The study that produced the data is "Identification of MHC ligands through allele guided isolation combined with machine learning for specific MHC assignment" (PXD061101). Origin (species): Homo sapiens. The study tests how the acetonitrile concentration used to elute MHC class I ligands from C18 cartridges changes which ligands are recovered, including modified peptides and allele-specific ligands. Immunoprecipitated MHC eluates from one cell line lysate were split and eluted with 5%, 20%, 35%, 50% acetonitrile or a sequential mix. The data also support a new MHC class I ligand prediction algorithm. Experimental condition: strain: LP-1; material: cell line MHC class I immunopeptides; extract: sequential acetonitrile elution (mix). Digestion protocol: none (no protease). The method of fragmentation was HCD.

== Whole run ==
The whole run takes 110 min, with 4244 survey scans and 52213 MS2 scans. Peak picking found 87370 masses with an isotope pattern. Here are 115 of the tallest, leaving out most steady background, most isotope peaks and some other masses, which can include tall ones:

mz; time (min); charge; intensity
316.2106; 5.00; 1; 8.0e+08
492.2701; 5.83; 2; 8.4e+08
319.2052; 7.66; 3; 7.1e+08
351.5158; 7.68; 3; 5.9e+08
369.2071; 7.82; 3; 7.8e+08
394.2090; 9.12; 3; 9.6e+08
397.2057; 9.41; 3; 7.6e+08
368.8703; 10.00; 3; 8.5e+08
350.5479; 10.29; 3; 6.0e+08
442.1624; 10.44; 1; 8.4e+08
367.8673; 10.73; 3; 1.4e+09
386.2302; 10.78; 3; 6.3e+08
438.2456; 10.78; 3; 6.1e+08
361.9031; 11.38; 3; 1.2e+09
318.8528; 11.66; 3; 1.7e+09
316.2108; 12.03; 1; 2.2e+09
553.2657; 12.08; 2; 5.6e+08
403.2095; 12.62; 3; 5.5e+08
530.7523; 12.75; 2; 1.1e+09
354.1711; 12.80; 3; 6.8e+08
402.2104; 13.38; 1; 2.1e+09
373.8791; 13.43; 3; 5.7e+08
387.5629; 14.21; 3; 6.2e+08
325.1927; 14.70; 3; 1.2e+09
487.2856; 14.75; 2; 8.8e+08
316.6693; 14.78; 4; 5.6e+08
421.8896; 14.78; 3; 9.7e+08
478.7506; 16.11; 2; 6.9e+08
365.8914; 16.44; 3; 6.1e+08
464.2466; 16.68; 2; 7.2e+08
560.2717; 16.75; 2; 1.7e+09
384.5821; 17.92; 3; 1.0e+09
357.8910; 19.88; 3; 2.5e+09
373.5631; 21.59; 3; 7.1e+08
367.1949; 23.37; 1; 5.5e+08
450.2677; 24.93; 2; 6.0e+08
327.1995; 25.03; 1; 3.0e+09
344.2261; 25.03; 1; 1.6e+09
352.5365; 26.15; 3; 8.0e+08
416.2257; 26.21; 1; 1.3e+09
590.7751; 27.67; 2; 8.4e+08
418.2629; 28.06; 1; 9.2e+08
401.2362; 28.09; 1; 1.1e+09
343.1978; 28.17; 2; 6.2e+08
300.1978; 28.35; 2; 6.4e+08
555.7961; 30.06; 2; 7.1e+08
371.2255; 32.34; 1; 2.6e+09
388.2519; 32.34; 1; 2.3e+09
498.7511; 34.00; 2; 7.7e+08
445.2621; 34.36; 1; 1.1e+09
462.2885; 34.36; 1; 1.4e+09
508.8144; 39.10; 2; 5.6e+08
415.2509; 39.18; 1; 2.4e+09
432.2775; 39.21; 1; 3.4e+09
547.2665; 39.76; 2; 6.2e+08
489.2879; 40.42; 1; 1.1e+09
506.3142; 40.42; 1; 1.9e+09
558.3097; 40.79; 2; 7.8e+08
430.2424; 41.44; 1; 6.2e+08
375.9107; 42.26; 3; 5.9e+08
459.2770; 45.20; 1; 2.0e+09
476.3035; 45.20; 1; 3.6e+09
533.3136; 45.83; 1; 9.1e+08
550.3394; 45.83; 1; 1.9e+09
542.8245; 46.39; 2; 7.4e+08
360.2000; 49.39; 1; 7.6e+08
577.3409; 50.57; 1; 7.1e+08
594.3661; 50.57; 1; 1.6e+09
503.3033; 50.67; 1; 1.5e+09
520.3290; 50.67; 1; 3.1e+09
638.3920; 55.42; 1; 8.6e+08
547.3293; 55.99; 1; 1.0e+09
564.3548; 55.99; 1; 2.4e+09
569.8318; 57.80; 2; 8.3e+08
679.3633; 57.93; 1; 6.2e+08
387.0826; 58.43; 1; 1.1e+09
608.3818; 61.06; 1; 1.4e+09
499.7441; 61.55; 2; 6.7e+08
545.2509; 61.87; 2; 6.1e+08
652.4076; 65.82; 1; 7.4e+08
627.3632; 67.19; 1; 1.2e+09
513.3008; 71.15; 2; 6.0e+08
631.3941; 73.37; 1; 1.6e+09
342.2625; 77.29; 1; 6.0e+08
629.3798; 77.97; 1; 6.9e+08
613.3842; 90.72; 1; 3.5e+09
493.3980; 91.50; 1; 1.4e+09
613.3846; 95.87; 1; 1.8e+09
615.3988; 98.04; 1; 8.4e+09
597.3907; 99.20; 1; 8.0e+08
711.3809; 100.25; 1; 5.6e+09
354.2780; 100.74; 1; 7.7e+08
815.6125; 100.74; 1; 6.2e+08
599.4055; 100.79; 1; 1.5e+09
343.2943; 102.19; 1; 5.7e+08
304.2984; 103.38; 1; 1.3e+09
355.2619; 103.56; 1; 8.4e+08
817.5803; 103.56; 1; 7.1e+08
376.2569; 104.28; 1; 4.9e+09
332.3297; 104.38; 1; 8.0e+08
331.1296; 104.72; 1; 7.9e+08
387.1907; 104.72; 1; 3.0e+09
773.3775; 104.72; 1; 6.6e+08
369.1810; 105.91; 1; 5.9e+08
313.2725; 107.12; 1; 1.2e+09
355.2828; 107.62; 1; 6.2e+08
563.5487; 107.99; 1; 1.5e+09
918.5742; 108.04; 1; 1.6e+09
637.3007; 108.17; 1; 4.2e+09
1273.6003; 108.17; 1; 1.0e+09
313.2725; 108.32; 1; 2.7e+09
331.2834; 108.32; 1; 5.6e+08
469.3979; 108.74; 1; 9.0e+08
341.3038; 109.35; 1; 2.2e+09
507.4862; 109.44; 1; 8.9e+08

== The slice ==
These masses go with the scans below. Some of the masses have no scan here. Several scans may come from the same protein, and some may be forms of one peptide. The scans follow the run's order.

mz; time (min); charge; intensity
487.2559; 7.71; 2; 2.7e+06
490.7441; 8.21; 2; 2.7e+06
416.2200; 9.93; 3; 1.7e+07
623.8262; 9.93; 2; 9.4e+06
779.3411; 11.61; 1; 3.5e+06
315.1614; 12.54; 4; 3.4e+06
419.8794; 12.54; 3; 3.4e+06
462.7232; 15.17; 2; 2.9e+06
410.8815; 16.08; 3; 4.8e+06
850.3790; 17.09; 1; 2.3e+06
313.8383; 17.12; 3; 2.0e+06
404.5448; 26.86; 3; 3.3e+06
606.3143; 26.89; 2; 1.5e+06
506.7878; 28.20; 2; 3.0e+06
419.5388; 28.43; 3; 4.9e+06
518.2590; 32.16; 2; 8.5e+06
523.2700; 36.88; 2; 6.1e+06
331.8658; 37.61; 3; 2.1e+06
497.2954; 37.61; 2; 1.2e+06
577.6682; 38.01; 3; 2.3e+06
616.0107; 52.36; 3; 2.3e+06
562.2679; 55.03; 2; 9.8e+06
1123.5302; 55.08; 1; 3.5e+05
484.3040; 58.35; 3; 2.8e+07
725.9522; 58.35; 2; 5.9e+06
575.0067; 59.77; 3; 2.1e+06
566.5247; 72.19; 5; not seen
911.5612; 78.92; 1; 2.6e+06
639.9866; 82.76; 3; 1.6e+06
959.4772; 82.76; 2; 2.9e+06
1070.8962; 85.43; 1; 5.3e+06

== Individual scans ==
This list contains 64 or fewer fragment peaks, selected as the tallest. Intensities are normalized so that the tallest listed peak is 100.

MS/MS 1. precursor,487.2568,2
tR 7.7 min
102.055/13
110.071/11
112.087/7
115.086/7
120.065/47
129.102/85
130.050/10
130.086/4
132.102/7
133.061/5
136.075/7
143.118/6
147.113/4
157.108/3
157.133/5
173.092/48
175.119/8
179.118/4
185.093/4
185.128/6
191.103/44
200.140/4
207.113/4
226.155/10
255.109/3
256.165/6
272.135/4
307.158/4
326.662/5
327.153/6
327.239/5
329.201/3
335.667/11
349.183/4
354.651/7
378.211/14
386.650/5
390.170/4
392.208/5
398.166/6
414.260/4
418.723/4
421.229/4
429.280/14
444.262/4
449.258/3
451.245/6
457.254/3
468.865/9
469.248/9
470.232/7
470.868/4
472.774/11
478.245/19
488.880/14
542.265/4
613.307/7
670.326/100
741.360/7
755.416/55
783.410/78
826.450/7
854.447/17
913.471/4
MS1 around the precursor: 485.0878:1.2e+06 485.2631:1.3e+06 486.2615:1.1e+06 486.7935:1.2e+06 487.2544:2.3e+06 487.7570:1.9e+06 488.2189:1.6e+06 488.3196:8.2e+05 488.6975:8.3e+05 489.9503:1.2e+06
Labelled peaks: 102.055 is y1-H2O+, 112.087 is immonium R-NH3, 120.065 is y1+, 157.133 is internal-IA-CO, 173.092 is y2-H2O+, 185.093 is b2+, 185.128 is internal-IA, 191.103 is y2+, 307.158 is b6++, 326.662 is b7-H2O++, 327.153 is b7-NH3++, 335.667 is b7++, 392.208 is b8++, 418.723 is b9-H2O++, 542.265 is b5+, 613.307 is b6+, 670.326 is b7+, 755.416 is a8+, 783.410 is b8+, 826.450 is a9+, 854.447 is b9+
Suggested sequence: SPRSNAGIAT [99%]

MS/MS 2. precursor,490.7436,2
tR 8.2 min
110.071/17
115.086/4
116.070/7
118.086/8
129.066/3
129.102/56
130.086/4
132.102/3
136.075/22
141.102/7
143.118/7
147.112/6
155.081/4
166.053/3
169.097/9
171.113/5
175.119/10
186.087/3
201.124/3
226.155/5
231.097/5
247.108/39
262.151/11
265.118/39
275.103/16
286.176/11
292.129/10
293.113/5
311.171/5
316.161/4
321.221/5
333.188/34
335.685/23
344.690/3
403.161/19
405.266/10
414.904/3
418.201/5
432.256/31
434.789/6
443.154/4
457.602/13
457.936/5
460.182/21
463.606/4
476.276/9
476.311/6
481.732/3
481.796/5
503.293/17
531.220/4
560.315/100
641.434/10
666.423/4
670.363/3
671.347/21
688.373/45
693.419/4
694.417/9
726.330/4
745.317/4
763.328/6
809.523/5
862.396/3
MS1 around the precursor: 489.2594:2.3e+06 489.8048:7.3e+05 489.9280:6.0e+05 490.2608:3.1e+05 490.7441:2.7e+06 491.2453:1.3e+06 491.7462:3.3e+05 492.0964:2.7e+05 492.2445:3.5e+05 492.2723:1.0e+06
Labelled peaks: 129.066 is internal-GA, 136.075 is immonium Y, 143.118 is internal-AV-CO, 171.113 is internal-AV, 175.119 is y1+, 186.087 is internal-QG, 262.151 is y2+, 265.118 is a2+, 275.103 is b2-H2O+, 292.129 is internal-YQ, 293.113 is b2+, 316.161 is y3-NH3+, 333.188 is y3+, 335.685 is y7-H2O++, 344.690 is y7++, 403.161 is b3-H2O+, 432.256 is y4+, 460.182 is b4-H2O+, 503.293 is y5+, 531.220 is b5-H2O+, 560.315 is y6+, 670.363 is y7-H2O+, 671.347 is y7-NH3+, 688.373 is y7+
Suggested sequence: EYQGAVASR [99%]

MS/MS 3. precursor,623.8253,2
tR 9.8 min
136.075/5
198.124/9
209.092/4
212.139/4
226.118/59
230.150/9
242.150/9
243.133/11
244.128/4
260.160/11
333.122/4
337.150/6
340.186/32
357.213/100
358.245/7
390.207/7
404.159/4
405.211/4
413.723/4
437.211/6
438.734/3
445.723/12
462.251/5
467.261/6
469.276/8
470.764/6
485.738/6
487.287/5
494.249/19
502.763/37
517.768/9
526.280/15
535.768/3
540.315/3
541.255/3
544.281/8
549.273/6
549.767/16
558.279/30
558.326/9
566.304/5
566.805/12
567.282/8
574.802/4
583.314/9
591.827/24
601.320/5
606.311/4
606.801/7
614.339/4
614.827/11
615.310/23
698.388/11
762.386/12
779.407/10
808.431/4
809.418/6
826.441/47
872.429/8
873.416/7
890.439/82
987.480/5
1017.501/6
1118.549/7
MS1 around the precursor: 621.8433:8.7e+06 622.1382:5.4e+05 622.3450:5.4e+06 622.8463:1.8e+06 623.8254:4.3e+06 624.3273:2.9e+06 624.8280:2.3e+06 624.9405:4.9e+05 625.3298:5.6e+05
Labelled peaks: 198.124 is internal-QP-CO, 212.139 is b2-H2O+, 226.118 is internal-QP, 230.150 is b2+, 242.150 is y2-H2O+, 243.133 is y2-NH3+, 260.160 is y2+, 333.122 is internal-GM(+15.99)Q, 340.186 is y3-NH3+, 357.213 is y3+, 358.245 is b3+, 404.159 is internal-AGM(+15.99)Q, 437.211 is b8-NH3++, 445.723 is b8++, 467.261 is y4-H2O+, 469.276 is b4-H2O+, 485.738 is b9-NH3++, 487.287 is b4+, 494.249 is b9++, 540.315 is b5-H2O+, 549.273 is b10-H2O++, 549.767 is b10-NH3++, 558.279 is b10++, 558.326 is b5+, 591.827 is p-CH4SO++, 614.827 is p-H2O++, 615.310 is p-NH3++, 762.386 is b7+, 826.441 is b8-CH4SO+, 872.429 is b8-H2O+, 873.416 is b8-NH3+, 890.439 is b8+, 1017.501 is y9+, 1118.549 is y10+
Suggested sequence: KTKEAGM(+15.99)QPQL [99%]

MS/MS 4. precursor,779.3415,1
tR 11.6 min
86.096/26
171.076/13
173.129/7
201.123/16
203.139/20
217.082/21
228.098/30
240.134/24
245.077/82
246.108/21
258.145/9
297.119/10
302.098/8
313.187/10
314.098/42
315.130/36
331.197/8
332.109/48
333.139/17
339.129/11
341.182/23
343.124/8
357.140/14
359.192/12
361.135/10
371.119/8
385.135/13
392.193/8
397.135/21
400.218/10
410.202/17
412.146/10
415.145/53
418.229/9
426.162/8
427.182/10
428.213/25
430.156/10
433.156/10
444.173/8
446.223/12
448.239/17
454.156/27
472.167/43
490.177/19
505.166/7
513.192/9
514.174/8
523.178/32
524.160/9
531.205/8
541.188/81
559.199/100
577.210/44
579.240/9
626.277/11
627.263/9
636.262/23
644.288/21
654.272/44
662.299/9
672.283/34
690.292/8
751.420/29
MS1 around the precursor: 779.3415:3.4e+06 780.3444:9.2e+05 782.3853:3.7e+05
Labelled peaks: 86.096 is immonium L/I, 203.139 is y2+, 217.082 is a2+, 228.098 is internal-STG-H2O, 240.134 is internal-GSI-H2O, 245.077 is b2+, 246.108 is internal-STG, 258.145 is internal-GSI, 332.109 is b3+, 333.139 is internal-STGS, 359.192 is internal-TGSI, 415.145 is b4-H2O+, 433.156 is b4+, 448.239 is y5+, 472.167 is b5-H2O+, 490.177 is b5+, 559.199 is b6-H2O+, 577.210 is b6+, 662.299 is a7+, 672.283 is b7-H2O+, 690.292 is b7+
Suggested sequence: DESTGSIA [99%]

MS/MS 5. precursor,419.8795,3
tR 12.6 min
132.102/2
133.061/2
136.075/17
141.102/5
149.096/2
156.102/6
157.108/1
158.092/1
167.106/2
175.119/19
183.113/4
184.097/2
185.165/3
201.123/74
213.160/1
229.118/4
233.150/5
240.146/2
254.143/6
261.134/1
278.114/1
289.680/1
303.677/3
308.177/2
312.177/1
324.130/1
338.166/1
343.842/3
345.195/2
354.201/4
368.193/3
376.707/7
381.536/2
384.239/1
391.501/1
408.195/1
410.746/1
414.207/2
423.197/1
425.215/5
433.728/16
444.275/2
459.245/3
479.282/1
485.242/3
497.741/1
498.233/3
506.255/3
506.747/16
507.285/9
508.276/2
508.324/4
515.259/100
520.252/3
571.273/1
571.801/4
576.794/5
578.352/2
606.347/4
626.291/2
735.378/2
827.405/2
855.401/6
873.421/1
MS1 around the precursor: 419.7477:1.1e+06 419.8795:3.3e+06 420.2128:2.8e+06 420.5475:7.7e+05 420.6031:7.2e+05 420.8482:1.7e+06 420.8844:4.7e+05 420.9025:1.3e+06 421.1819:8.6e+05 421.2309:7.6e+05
Labelled peaks: 136.075 is immonium Y, 157.108 is y1-H2O+, 158.092 is y1-NH3+, 175.119 is y1+, 201.123 is a2+, 229.118 is b2+, 278.114 is internal-YN, 308.177 is y4++, 312.177 is y2+, 343.842 is y7+++, 368.193 is y5-NH3++, 376.707 is y5++, 381.536 is y8+++, 414.207 is p-NH3+++, 425.215 is y6-NH3++, 433.728 is y6++, 459.245 is y3+, 506.747 is y7-NH3++, 515.259 is y7++, 571.273 is internal-YNHR, 571.801 is y8++, 735.378 is y5-NH3+
Suggested sequence: DIYNHRFHR [99%]

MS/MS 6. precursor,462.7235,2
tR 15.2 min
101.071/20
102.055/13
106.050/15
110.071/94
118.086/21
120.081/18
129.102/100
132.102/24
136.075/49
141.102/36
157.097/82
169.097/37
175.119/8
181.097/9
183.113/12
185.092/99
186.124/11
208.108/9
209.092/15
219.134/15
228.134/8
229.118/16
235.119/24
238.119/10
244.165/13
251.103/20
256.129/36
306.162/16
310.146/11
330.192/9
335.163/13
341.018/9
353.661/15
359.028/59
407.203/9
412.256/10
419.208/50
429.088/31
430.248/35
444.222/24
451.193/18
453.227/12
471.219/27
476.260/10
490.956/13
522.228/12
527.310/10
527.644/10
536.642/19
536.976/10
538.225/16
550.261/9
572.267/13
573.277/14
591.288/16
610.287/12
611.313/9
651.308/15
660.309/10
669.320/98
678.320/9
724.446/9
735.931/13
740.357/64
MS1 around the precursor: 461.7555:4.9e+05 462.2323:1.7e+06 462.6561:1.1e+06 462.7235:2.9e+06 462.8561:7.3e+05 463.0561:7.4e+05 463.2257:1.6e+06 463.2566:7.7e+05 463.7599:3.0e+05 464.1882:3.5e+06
Labelled peaks: 110.071 is immonium H, 132.102 is y1+, 141.102 is internal-PA-CO, 157.097 is a2+, 169.097 is internal-PA, 185.092 is b2+, 219.134 is y2+, 228.134 is a3+, 238.119 is b3-H2O+, 256.129 is b3+, 335.163 is y6++, 353.661 is b7++, 419.208 is y8++, 451.193 is internal-PTDH, 471.219 is y4+, 538.225 is internal-PTDHS, 572.267 is y5+, 651.308 is y6-H2O+, 669.320 is y6+, 740.357 is y7+
Suggested sequence: SPAPTDHSL [99%]

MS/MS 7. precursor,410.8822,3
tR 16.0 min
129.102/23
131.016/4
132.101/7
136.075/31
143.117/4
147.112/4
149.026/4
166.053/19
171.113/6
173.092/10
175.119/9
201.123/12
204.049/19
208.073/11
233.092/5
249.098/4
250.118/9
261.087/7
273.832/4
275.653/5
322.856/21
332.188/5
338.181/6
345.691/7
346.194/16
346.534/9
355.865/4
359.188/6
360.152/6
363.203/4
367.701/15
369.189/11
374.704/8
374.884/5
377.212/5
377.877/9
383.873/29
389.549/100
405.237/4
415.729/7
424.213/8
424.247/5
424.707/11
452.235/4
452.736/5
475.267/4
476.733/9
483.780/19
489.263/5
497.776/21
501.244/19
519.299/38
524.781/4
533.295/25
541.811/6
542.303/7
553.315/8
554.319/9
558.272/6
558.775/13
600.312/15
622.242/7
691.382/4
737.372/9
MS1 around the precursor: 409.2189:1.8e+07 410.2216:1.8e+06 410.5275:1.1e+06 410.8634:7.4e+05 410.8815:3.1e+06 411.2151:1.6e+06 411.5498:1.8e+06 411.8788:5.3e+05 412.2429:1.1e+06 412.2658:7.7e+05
Labelled peaks: 166.053 is y1+, 173.092 is y2-CH4SO+, 359.188 is b5-NH3++, 367.701 is b5++, 389.549 is p-CH4SO+++, 415.729 is b6-NH3++, 424.213 is b3-NH3+, 424.247 is b6++, 489.263 is b7-NH3++, 497.776 is b7++, 524.781 is b8-NH3++, 533.295 is b8++
Suggested sequence: HRFHRIFAM(+15.99) [98%]

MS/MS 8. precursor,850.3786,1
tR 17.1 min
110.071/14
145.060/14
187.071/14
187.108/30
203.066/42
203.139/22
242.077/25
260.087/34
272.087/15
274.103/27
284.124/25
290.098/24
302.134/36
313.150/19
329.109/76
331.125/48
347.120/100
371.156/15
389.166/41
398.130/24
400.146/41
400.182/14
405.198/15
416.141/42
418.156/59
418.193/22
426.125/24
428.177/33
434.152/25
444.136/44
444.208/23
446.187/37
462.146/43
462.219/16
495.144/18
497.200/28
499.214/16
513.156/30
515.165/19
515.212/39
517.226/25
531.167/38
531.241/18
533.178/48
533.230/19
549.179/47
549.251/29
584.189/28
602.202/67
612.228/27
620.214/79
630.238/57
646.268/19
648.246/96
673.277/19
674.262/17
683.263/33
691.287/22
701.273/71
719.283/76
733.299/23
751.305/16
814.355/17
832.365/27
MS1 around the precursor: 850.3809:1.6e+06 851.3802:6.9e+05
Labelled peaks: 187.108 is b2+, 203.139 is y2+, 242.077 is internal-DSG-H2O, 260.087 is internal-DSG, 272.087 is internal-SDS-H2O, 274.103 is internal-SDA, 290.098 is internal-SDS, 302.134 is b3+, 331.125 is internal-GSDA, 347.120 is internal-SDSG, 371.156 is b4-H2O+, 389.166 is b4+, 405.198 is y4+, 418.193 is a5+, 428.177 is b5-H2O+, 444.208 is y5-H2O+, 446.187 is b5+, 462.219 is y5+, 515.212 is b6-H2O+, 531.241 is y6-H2O+, 549.251 is y6+, 630.238 is b7-H2O+, 646.268 is y7-H2O+, 648.246 is b7+, 691.287 is a8+, 701.273 is b8-H2O+, 719.283 is b8+, 733.299 is y8-H2O+, 751.305 is y8+, 832.365 is p-H2O+
Suggested sequence: VSDSGSDAL [99%]

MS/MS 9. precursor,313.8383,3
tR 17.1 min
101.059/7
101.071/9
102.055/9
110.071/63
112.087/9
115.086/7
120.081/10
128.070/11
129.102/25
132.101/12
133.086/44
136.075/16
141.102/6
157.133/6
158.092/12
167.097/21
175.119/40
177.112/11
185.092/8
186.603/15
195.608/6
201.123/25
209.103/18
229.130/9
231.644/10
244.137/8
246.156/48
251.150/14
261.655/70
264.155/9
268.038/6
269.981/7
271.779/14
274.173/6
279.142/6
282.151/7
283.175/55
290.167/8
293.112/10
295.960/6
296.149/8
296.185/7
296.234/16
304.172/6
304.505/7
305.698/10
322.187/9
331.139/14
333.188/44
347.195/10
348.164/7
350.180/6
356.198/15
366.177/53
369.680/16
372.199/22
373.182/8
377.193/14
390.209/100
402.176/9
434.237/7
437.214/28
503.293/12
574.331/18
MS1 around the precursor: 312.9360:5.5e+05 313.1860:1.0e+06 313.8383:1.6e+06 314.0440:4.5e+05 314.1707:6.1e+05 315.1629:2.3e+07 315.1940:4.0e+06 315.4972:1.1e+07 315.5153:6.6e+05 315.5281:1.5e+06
Labelled peaks: 110.071 is immonium H, 112.087 is immonium R-NH3, 158.092 is y1-NH3+, 167.097 is y3++, 175.119 is y1+, 186.603 is y4-H2O++, 195.608 is y4++, 201.123 is a2+, 209.103 is internal-HA, 229.130 is y2-NH3+, 246.156 is y2+, 251.150 is internal-LH, 322.187 is internal-LHA, 333.188 is y3+, 347.195 is y7-H2O++, 348.164 is b3-H2O+, 356.198 is y7++, 366.177 is b3+, 372.199 is y4-H2O+, 373.182 is y4-NH3+, 390.209 is y4+, 437.214 is b4+, 503.293 is y5+, 574.331 is y6+
Suggested sequence: DLHALGSAR [99%]

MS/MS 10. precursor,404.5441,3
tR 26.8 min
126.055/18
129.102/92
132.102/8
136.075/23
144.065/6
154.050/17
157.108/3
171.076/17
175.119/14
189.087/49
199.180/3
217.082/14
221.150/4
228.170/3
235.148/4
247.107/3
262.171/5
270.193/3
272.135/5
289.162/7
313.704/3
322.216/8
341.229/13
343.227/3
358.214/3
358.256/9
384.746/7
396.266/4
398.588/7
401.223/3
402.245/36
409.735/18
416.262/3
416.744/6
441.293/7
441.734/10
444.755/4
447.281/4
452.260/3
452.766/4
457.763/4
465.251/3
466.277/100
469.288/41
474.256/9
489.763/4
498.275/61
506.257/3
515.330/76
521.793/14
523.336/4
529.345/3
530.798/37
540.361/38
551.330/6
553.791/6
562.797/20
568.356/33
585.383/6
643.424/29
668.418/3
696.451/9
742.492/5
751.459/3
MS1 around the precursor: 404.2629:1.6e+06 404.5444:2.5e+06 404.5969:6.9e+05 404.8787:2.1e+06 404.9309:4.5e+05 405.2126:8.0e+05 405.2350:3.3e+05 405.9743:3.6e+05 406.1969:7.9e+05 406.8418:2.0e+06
Labelled peaks: 132.102 is y1+, 136.075 is immonium Y, 189.087 is a2+, 217.082 is b2+, 343.227 is y5++, 384.746 is y6-CH4SO++, 416.262 is y3+, 416.744 is y6++, 466.277 is y7-CH4SO++, 489.763 is y7-NH3++, 498.275 is y7++, 529.345 is y4+, 530.798 is y8-CH4SO++, 553.791 is y8-H2O++, 562.797 is y8++, 668.418 is y5-NH3+
Suggested sequence: SEYM(+15.99)RLRQL [99%]
Apparently also in the isolation window: RLAQVKLLNR [z=3] - 175.119 is y1+, 270.193 is b2+, 289.162 is y2+, 341.229 is b3+, 402.245 is y3+, 469.288 is b4+, 515.330 is y4+, 568.356 is b5+, 643.424 is y5+, 696.451 is b6+, 742.492 is y6+

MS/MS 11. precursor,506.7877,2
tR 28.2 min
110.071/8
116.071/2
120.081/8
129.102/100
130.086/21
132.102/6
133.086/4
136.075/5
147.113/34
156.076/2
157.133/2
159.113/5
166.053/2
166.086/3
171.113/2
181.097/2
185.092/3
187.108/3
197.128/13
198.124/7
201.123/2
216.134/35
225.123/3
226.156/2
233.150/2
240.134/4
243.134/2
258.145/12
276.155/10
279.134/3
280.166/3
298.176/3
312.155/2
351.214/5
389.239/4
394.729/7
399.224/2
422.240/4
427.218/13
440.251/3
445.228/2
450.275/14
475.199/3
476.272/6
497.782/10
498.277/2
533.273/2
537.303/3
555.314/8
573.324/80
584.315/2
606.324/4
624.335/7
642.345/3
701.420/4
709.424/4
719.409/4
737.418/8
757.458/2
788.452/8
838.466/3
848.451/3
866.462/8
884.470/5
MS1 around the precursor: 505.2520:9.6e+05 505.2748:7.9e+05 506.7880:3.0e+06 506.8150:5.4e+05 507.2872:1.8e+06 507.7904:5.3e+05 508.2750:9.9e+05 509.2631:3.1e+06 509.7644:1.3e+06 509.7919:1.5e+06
Labelled peaks: 129.102 is y1-H2O+, 130.086 is y1-NH3+, 147.113 is y1+, 185.092 is internal-PS, 197.128 is a2+, 198.124 is internal-SK-H2O, 201.123 is internal-LS, 216.134 is internal-SK, 225.123 is b2+, 226.156 is internal-KP, 243.134 is internal-LE, 258.145 is y2-H2O+, 276.155 is y2+, 280.166 is internal-PSL-H2O, 298.176 is internal-PSL, 312.155 is b3+, 351.214 is y6++, 389.239 is y3+, 394.729 is y7++, 422.240 is b4-H2O+, 427.218 is internal-PSLE, 440.251 is b4+, 476.272 is y4+, 497.782 is p-H2O++, 498.277 is p-NH3++, 537.303 is b5+, 555.314 is y5-H2O+, 573.324 is y5+, 606.324 is b6-H2O+, 624.335 is b6+, 701.420 is y6+, 709.424 is a7+, 719.409 is b7-H2O+, 737.418 is b7+, 788.452 is y7+, 838.466 is a8+, 848.451 is b8-H2O+, 866.462 is b8+
Suggested sequence: (-17.03)-QLSKPSLEK [99%]

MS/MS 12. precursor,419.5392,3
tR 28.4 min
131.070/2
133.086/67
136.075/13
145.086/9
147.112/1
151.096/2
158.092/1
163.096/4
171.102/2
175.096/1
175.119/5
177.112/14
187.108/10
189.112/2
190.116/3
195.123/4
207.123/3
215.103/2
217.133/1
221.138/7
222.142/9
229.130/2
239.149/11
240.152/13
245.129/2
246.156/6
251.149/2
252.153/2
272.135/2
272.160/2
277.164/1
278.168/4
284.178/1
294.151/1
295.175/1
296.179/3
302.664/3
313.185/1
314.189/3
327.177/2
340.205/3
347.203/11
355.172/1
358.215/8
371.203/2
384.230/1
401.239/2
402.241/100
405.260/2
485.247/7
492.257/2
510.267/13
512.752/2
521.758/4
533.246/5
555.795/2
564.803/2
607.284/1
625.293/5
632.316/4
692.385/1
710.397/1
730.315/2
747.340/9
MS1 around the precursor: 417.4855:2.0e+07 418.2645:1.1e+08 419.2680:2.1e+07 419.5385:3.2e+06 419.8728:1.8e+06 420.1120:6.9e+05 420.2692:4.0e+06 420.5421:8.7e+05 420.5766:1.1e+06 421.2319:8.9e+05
Labelled peaks: 136.075 is immonium Y, 158.092 is y1-NH3+, 175.119 is y1+, 187.108 is a2+, 215.103 is b2+, 229.130 is y2-NH3+, 246.156 is y2+, 347.203 is y3+, 371.203 is b3+, 485.247 is b4+, 492.257 is y4-H2O+, 510.267 is y4+, 512.752 is y8-H2O++, 521.758 is y8++, 533.246 is internal-RNFD, 607.284 is y5-H2O+, 625.293 is y5+, 632.316 is b5+, 730.315 is b6-NH3+, 747.340 is b6+
Suggested sequence: DVRNFDYTAR [99%]

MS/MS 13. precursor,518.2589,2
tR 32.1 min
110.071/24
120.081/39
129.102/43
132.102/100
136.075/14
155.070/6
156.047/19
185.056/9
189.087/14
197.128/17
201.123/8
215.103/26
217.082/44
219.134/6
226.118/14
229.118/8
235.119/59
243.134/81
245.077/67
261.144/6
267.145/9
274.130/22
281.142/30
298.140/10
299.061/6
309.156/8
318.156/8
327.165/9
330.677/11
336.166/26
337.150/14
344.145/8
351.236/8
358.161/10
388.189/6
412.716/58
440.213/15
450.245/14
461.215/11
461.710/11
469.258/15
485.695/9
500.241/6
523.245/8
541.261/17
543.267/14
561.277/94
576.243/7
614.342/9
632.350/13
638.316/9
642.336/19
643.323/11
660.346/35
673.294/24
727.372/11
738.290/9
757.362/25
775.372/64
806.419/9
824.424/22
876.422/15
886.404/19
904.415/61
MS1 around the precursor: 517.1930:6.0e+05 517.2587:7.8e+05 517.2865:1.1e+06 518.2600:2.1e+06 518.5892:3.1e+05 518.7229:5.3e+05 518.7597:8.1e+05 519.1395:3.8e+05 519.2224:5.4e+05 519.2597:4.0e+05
Labelled peaks: 110.071 is immonium H, 132.102 is y1+, 215.103 is internal-VD, 217.082 is internal-DE-CO, 226.118 is internal-PQ, 235.119 is b2+, 243.134 is y2-H2O+, 245.077 is internal-DE, 261.144 is y2+, 281.142 is b5++, 309.156 is internal-TPQ-H2O, 318.156 is b3-H2O+, 327.165 is internal-TPQ, 330.677 is b6++, 336.166 is b3+, 344.145 is internal-VDE, 358.161 is y3-H2O+, 388.189 is b7++, 440.213 is internal-PQVD, 543.267 is b5-H2O+, 561.277 is b5+, 632.350 is a6+, 638.316 is internal-PTPQVD, 642.336 is b6-H2O+, 643.323 is b6-NH3+, 660.346 is b6+, 757.362 is b7-H2O+, 775.372 is b7+, 876.422 is a8+, 886.404 is b8-H2O+, 904.415 is b8+
Suggested sequence: HPTPQVDEL [99%]

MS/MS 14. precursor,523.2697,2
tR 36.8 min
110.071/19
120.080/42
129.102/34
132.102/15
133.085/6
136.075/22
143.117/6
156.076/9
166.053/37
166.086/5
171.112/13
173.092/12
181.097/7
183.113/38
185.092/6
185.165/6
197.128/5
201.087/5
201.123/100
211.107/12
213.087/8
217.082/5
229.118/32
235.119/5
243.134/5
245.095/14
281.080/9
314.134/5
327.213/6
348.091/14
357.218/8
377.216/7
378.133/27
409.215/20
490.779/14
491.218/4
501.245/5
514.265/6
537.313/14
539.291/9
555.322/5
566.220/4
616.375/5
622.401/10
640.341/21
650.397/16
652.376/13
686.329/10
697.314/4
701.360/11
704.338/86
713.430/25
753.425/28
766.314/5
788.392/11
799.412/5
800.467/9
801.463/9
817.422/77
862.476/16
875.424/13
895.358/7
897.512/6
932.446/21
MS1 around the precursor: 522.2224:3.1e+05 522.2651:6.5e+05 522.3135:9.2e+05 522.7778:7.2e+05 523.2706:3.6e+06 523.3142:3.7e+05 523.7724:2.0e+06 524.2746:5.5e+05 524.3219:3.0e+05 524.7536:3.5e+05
Labelled peaks: 143.117 is internal-IG-CO, 166.053 is y1+, 171.112 is internal-IG, 185.092 is internal-PD-CO, 201.123 is a2+, 211.107 is b2-H2O+, 213.087 is internal-PD, 217.082 is y2-CH4SO+, 229.118 is b2+, 281.080 is y2+, 314.134 is y3-CH4SO+, 327.213 is internal-IGR, 377.216 is y7-CH4SO++, 378.133 is y3+, 409.215 is y7++, 491.218 is y4+, 514.265 is p-H2O++, 537.313 is b5-H2O+, 555.322 is b5+, 640.341 is y6-CH4SO+, 650.397 is b6-H2O+, 686.329 is y6-H2O+, 704.338 is y6+, 753.425 is y7-CH4SO+, 799.412 is y7-H2O+, 817.422 is y7+, 862.476 is b8-H2O+
Suggested sequence: EVIGRLPDM(+15.99) [99%]

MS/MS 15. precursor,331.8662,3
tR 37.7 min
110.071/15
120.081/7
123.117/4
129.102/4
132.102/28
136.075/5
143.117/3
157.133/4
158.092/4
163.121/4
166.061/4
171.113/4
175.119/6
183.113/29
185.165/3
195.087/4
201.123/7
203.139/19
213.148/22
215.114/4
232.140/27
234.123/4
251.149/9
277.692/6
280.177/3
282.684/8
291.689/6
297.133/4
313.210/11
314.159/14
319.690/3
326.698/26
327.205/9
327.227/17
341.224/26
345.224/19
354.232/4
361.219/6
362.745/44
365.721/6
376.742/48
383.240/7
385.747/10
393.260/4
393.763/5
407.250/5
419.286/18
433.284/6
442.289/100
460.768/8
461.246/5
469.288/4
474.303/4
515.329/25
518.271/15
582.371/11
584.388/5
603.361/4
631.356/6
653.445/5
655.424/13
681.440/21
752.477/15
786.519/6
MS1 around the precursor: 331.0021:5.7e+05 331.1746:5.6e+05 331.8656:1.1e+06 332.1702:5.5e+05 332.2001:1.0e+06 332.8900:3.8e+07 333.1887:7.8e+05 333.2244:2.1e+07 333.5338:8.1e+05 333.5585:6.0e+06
Labelled peaks: 110.071 is immonium H, 158.092 is y1-NH3+, 175.119 is y1+, 201.123 is a2+, 215.114 is y2-NH3+, 232.140 is y2+, 326.698 is y6++, 345.224 is y3+, 383.240 is y7++, 461.246 is b4-H2O+, 515.329 is y5+, 518.271 is b5-H2O+, 631.356 is b6-H2O+
Suggested sequence: EVLHGLIGR [99%]

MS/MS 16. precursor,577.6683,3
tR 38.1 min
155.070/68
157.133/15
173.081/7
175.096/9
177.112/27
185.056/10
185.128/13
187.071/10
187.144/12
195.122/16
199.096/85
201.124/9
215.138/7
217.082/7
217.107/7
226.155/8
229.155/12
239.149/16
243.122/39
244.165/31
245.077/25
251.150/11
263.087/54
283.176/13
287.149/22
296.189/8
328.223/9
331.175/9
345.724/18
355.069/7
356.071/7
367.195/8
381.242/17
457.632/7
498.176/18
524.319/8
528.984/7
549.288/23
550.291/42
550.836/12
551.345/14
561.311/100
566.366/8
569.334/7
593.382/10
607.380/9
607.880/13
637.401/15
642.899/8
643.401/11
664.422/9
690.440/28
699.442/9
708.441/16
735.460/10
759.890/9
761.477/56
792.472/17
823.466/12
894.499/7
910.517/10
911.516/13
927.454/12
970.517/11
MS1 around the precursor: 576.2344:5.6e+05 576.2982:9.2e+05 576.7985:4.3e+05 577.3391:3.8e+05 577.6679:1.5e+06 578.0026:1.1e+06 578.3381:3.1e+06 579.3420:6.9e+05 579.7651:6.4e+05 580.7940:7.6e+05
Labelled peaks: 157.133 is a2+, 185.128 is b2+, 245.077 is y2-H2O+, 263.087 is y2+, 283.176 is internal-PGK, 296.189 is b5++, 345.724 is b6++, 381.242 is b7++, 550.836 is b11++, 566.366 is internal-PGKGIL, 607.380 is b12++, 607.880 is b12++ iso1, 690.440 is b6+, 699.442 is b14++, 761.477 is b7+, 792.472 is b16++, 970.517 is y10+
Suggested sequence: IAHRIVAPGKGILAADE [99%]

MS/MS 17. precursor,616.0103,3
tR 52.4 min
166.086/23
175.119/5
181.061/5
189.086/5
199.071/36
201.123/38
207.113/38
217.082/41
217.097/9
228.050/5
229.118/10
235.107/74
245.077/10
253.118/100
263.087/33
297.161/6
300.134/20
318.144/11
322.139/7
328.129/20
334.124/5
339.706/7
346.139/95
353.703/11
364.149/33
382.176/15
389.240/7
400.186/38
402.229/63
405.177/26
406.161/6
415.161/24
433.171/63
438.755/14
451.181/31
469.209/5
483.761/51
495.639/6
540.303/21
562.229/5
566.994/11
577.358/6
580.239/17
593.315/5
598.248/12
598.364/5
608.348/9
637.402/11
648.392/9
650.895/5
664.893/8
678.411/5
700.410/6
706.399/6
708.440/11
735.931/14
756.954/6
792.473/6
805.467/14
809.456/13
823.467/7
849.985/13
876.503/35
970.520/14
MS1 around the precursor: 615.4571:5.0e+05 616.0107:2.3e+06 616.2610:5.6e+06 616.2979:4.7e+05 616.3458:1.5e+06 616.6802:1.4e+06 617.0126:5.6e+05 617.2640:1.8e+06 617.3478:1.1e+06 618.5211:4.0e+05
Relative to scan 16, the neutral mass is about 115.03 Da heavier. The peaks in common include scan 16's y2+ and y10+. Shifted by that mass, divided by the ion's charge: scan 16's b5++ to 353.703 (b6++ here), b6+ to 805.467 (b7+ here), b7+ to 876.503 (b8+ here), b7++ to 438.755 (b8++ here), b11++ to 608.348 (b12++ here).
Labelled peaks: 201.123 is a2+, 229.118 is b2+, 245.077 is y2-H2O+, 263.087 is y2+, 297.161 is b5++, 334.124 is y3+, 353.703 is b6++, 438.755 is b8++, 593.315 is b5+, 608.348 is b12++, 664.893 is b13++, 706.399 is b6+, 756.954 is b15++, 792.473 is b16++, 805.467 is b7+, 809.456 is y16++, 849.985 is b17++, 876.503 is b8+, 970.520 is y10+
Suggested sequence: DIAHRIVAPGKGILAADE [99%]

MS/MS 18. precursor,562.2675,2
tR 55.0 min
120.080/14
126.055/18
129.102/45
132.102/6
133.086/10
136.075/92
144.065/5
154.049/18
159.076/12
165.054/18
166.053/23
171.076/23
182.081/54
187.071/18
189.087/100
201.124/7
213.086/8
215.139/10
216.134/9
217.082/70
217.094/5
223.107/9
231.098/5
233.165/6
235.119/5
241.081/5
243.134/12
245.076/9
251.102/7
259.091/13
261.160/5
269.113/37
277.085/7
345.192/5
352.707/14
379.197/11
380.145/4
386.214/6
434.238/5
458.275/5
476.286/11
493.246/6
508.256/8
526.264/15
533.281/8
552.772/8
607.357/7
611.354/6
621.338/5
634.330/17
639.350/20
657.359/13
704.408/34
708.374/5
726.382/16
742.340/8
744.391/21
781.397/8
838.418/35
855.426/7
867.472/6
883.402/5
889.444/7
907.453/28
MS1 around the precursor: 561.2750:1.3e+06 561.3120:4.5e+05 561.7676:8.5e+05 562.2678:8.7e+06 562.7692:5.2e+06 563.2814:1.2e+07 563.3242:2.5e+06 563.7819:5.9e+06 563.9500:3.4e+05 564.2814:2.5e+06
Labelled peaks: 120.080 is immonium F, 136.075 is immonium Y, 182.081 is y1+, 189.087 is a2+, 201.124 is internal-LS, 216.134 is internal-SK, 217.082 is b2+, 233.165 is internal-FL-CO, 251.102 is y2-H2O+, 261.160 is internal-FL, 269.113 is y2+, 379.197 is internal-YSK, 380.145 is b3+, 476.286 is internal-SKFL, 526.264 is internal-YSKF, 639.350 is y5-H2O+, 657.359 is y5+, 726.382 is y6-H2O+, 742.340 is b6+, 744.391 is y6+, 855.426 is b7+, 889.444 is y7-H2O+, 907.453 is y7+
Suggested sequence: SEYSKFLSY [99%]

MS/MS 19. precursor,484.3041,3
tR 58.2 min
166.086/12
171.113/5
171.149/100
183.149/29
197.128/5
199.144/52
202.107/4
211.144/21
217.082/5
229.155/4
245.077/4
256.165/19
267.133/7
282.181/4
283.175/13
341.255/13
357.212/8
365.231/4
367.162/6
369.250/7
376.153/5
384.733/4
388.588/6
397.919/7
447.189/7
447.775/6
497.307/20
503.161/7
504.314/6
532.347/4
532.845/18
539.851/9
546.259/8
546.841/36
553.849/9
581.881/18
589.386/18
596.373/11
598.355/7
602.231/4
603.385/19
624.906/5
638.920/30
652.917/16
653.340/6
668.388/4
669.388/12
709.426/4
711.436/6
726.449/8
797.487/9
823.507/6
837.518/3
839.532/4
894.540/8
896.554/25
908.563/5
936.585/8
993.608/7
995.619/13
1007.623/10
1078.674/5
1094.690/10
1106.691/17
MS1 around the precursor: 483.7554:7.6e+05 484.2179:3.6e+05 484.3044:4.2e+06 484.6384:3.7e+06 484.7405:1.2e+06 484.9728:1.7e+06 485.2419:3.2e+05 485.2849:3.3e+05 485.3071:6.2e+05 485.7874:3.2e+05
Labelled peaks: 171.149 is a2+, 199.144 is b2+, 256.165 is b3+, 282.181 is internal-PLA, 341.255 is a4+, 357.212 is y4+, 369.250 is b4+, 596.373 is b12++, 652.917 is b13++, 711.436 is b7+, 839.532 is b8+, 896.554 is b9+, 995.619 is b10+, 1094.690 is b11+
Suggested sequence: VVGIKVDKGVVPLAG [99%]

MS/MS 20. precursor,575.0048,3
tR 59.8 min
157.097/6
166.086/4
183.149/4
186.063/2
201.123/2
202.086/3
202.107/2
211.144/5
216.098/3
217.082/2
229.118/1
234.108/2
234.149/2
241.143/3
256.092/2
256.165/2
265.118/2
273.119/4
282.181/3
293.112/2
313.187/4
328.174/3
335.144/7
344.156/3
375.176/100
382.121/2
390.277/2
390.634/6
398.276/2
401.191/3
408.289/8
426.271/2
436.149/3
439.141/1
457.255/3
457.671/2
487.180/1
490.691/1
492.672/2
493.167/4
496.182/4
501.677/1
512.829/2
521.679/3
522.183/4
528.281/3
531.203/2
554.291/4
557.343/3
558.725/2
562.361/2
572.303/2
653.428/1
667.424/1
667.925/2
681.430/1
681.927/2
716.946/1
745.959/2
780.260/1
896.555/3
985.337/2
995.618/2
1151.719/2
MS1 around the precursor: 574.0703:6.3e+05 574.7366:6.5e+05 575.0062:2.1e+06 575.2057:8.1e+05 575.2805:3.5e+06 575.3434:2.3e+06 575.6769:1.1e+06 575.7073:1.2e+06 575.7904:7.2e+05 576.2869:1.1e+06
Labelled peaks: 157.097 is b2+, 216.098 is y2-H2O+, 217.082 is y2-NH3+, 234.108 is y2+, 256.165 is b3+, 273.119 is y3-H2O+, 313.187 is b4+, 344.156 is y4-H2O+, 398.276 is a5+, 426.271 is b5+, 554.291 is y6-H2O+, 572.303 is y6+, 653.428 is b7+, 681.430 is b14++, 681.927 is b14++ iso1, 716.946 is b15++, 896.555 is b9+, 1151.719 is b12+
Suggested sequence: GVVGIKVDKGVVPLAGTN [90%]

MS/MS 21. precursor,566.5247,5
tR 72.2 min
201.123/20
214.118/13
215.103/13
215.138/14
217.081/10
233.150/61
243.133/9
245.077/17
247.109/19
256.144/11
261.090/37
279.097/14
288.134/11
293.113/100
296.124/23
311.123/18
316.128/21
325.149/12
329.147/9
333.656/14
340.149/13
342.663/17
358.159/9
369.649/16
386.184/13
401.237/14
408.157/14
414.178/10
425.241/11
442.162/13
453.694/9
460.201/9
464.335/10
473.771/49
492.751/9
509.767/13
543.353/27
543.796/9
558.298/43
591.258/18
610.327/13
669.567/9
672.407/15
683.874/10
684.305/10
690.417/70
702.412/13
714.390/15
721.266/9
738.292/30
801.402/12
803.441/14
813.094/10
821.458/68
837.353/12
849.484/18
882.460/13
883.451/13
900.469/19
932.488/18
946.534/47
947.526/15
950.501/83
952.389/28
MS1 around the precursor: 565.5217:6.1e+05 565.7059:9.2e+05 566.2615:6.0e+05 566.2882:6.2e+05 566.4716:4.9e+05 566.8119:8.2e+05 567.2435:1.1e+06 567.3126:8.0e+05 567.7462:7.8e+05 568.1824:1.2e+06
Labelled peaks: none made
Suggested sequence: unidentified

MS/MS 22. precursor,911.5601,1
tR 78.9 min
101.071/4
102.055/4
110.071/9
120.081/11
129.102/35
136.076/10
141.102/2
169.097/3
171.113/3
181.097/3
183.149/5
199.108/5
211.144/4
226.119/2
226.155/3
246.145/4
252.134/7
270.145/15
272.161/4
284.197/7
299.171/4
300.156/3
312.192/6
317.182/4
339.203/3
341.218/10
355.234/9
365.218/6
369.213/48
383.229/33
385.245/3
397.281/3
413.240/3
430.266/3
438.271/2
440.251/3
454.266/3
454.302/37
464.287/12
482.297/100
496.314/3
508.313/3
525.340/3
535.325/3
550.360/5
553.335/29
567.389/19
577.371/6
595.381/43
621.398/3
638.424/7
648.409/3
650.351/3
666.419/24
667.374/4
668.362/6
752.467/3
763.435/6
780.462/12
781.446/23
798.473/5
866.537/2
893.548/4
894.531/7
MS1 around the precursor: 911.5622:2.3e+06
Labelled peaks: 171.113 is internal-AV, 181.097 is internal-PT-H2O, 183.149 is a2+, 199.108 is internal-PT, 211.144 is b2+, 246.145 is y2+, 252.134 is internal-PTA-H2O, 270.145 is internal-PTA, 272.161 is internal-TAV, 284.197 is a3+, 299.171 is y3-H2O+, 312.192 is b3+, 317.182 is y3+, 355.234 is a4+, 365.218 is b4-H2O+, 369.213 is internal-PTAV, 383.229 is b4+, 385.245 is internal-TAVI, 413.240 is y4-NH3+, 430.266 is y4+, 454.302 is a5+, 464.287 is b5-H2O+, 482.297 is b5+, 553.335 is internal-PTAVIA, 567.389 is a6+, 577.371 is b6-H2O+, 595.381 is b6+, 638.424 is a7+, 648.409 is b7-H2O+, 666.419 is b7+, 752.467 is a8+, 763.435 is b8-NH3+, 780.462 is b8+, 781.446 is y8-NH3+, 798.473 is y8+, 893.548 is p-H2O+, 894.531 is p-NH3+
Suggested sequence: LPTAVIANL [99%]

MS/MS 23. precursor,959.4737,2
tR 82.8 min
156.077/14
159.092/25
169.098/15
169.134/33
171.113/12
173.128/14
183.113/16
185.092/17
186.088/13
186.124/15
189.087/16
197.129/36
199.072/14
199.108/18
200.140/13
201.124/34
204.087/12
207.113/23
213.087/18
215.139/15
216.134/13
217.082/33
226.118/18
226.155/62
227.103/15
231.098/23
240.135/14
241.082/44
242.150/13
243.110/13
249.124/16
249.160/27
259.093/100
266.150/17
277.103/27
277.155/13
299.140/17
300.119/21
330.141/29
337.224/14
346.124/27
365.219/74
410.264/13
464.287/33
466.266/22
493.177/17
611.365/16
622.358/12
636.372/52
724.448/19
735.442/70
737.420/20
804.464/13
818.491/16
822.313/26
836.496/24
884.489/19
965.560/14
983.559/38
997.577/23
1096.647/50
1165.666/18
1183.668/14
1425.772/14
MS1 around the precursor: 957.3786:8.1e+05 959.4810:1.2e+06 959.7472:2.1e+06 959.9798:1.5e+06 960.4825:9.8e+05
Labelled peaks: 169.134 is a2+, 197.129 is b2+, 243.110 is internal-GGQ, 259.093 is y2-H2O+, 266.150 is internal-PPA, 277.103 is y2+, 330.141 is internal-SGGQ, 337.224 is a4+, 346.124 is internal-SEE, 365.219 is b4+, 464.287 is b5+, 466.266 is internal-PPAVT, 493.177 is y4+, 622.358 is b7+, 735.442 is b8+, 822.313 is y8+, 836.496 is b9+, 983.559 is b10+, 1096.647 is b11+, 1165.666 is b12-H2O+, 1183.668 is b12+, 1425.772 is b15+
Suggested sequence: VPPAVTGITFLSGGQSEEE [99%]

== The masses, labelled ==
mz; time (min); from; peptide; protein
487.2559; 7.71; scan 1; SPRSNAGIAT; IVNS1ABP
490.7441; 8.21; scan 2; EYQGAVASR; CUL7
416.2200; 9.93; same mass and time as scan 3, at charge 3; KTKEAGM(+15.99)QPQL; HYOU1
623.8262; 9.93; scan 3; KTKEAGM(+15.99)QPQL; HYOU1
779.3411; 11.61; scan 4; DESTGSIA; ALDOA
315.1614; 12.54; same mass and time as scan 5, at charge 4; DIYNHRFHR; USP15
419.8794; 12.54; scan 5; DIYNHRFHR; USP15
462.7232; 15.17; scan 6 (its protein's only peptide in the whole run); SPAPTDHSL; TENM4 (rests on one peptide)
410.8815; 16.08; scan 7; HRFHRIFAM(+15.99); USP15
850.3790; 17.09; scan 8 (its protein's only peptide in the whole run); VSDSGSDAL; PDCD4 (rests on one peptide)
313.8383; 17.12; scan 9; DLHALGSAR; FTL
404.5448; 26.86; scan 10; SEYM(+15.99)RLRQL; EZH1 (or a close relative)
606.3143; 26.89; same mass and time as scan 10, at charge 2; SEYM(+15.99)RLRQL; EZH1 (or a close relative)
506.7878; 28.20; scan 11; (-17.03)-QLSKPSLEK; PHF21A
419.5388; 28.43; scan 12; DVRNFDYTAR; DHX29
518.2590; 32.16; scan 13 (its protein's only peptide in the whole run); HPTPQVDEL; BTBD10 (rests on one peptide)
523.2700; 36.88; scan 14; EVIGRLPDM(+15.99); POGLUT1
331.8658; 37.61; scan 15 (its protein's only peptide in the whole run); EVLHGLIGR; CERK (rests on one peptide)
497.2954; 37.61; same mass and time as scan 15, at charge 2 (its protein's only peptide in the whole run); EVLHGLIGR; CERK (rests on one peptide)
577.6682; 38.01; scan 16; IAHRIVAPGKGILAADE; ALDOA
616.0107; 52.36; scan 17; DIAHRIVAPGKGILAADE; ALDOA
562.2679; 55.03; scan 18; SEYSKFLSY; POGLUT1
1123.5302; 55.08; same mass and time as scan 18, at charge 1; SEYSKFLSY; POGLUT1
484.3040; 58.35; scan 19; VVGIKVDKGVVPLAG; ALDOA (or a close relative)
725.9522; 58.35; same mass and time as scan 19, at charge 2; VVGIKVDKGVVPLAG; ALDOA (or a close relative)
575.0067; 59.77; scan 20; GVVGIKVDKGVVPLAGTN; ALDOA
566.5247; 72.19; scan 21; unlabelled; -
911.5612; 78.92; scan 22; LPTAVIANL; APBA3
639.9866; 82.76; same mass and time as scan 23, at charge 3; VPPAVTGITFLSGGQSEEE; ALDOA
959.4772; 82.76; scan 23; VPPAVTGITFLSGGQSEEE; ALDOA
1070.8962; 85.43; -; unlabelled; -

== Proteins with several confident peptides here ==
- Scans 4, 16, 17, 19, 20 and 23: 6 peptides of Fructose-bisphosphate aldolase A (ALDOA, P04075). These scans cover residues 18-41, 103-120 and 261-279 of its 364 residues. 1 of the peptides could also come from a close relative.
- Scans 5 and 7: 2 peptides of Ubiquitin carboxyl-terminal hydrolase 15 (USP15, Q9Y4E8). These scans cover residues 524-536 of its 981 residues.
- Scans 14 and 18: 2 peptides of Protein O-glucosyltransferase 1 (POGLUT1, Q8NBL1). These scans cover residues 117-125 and 364-372 of its 392 residues.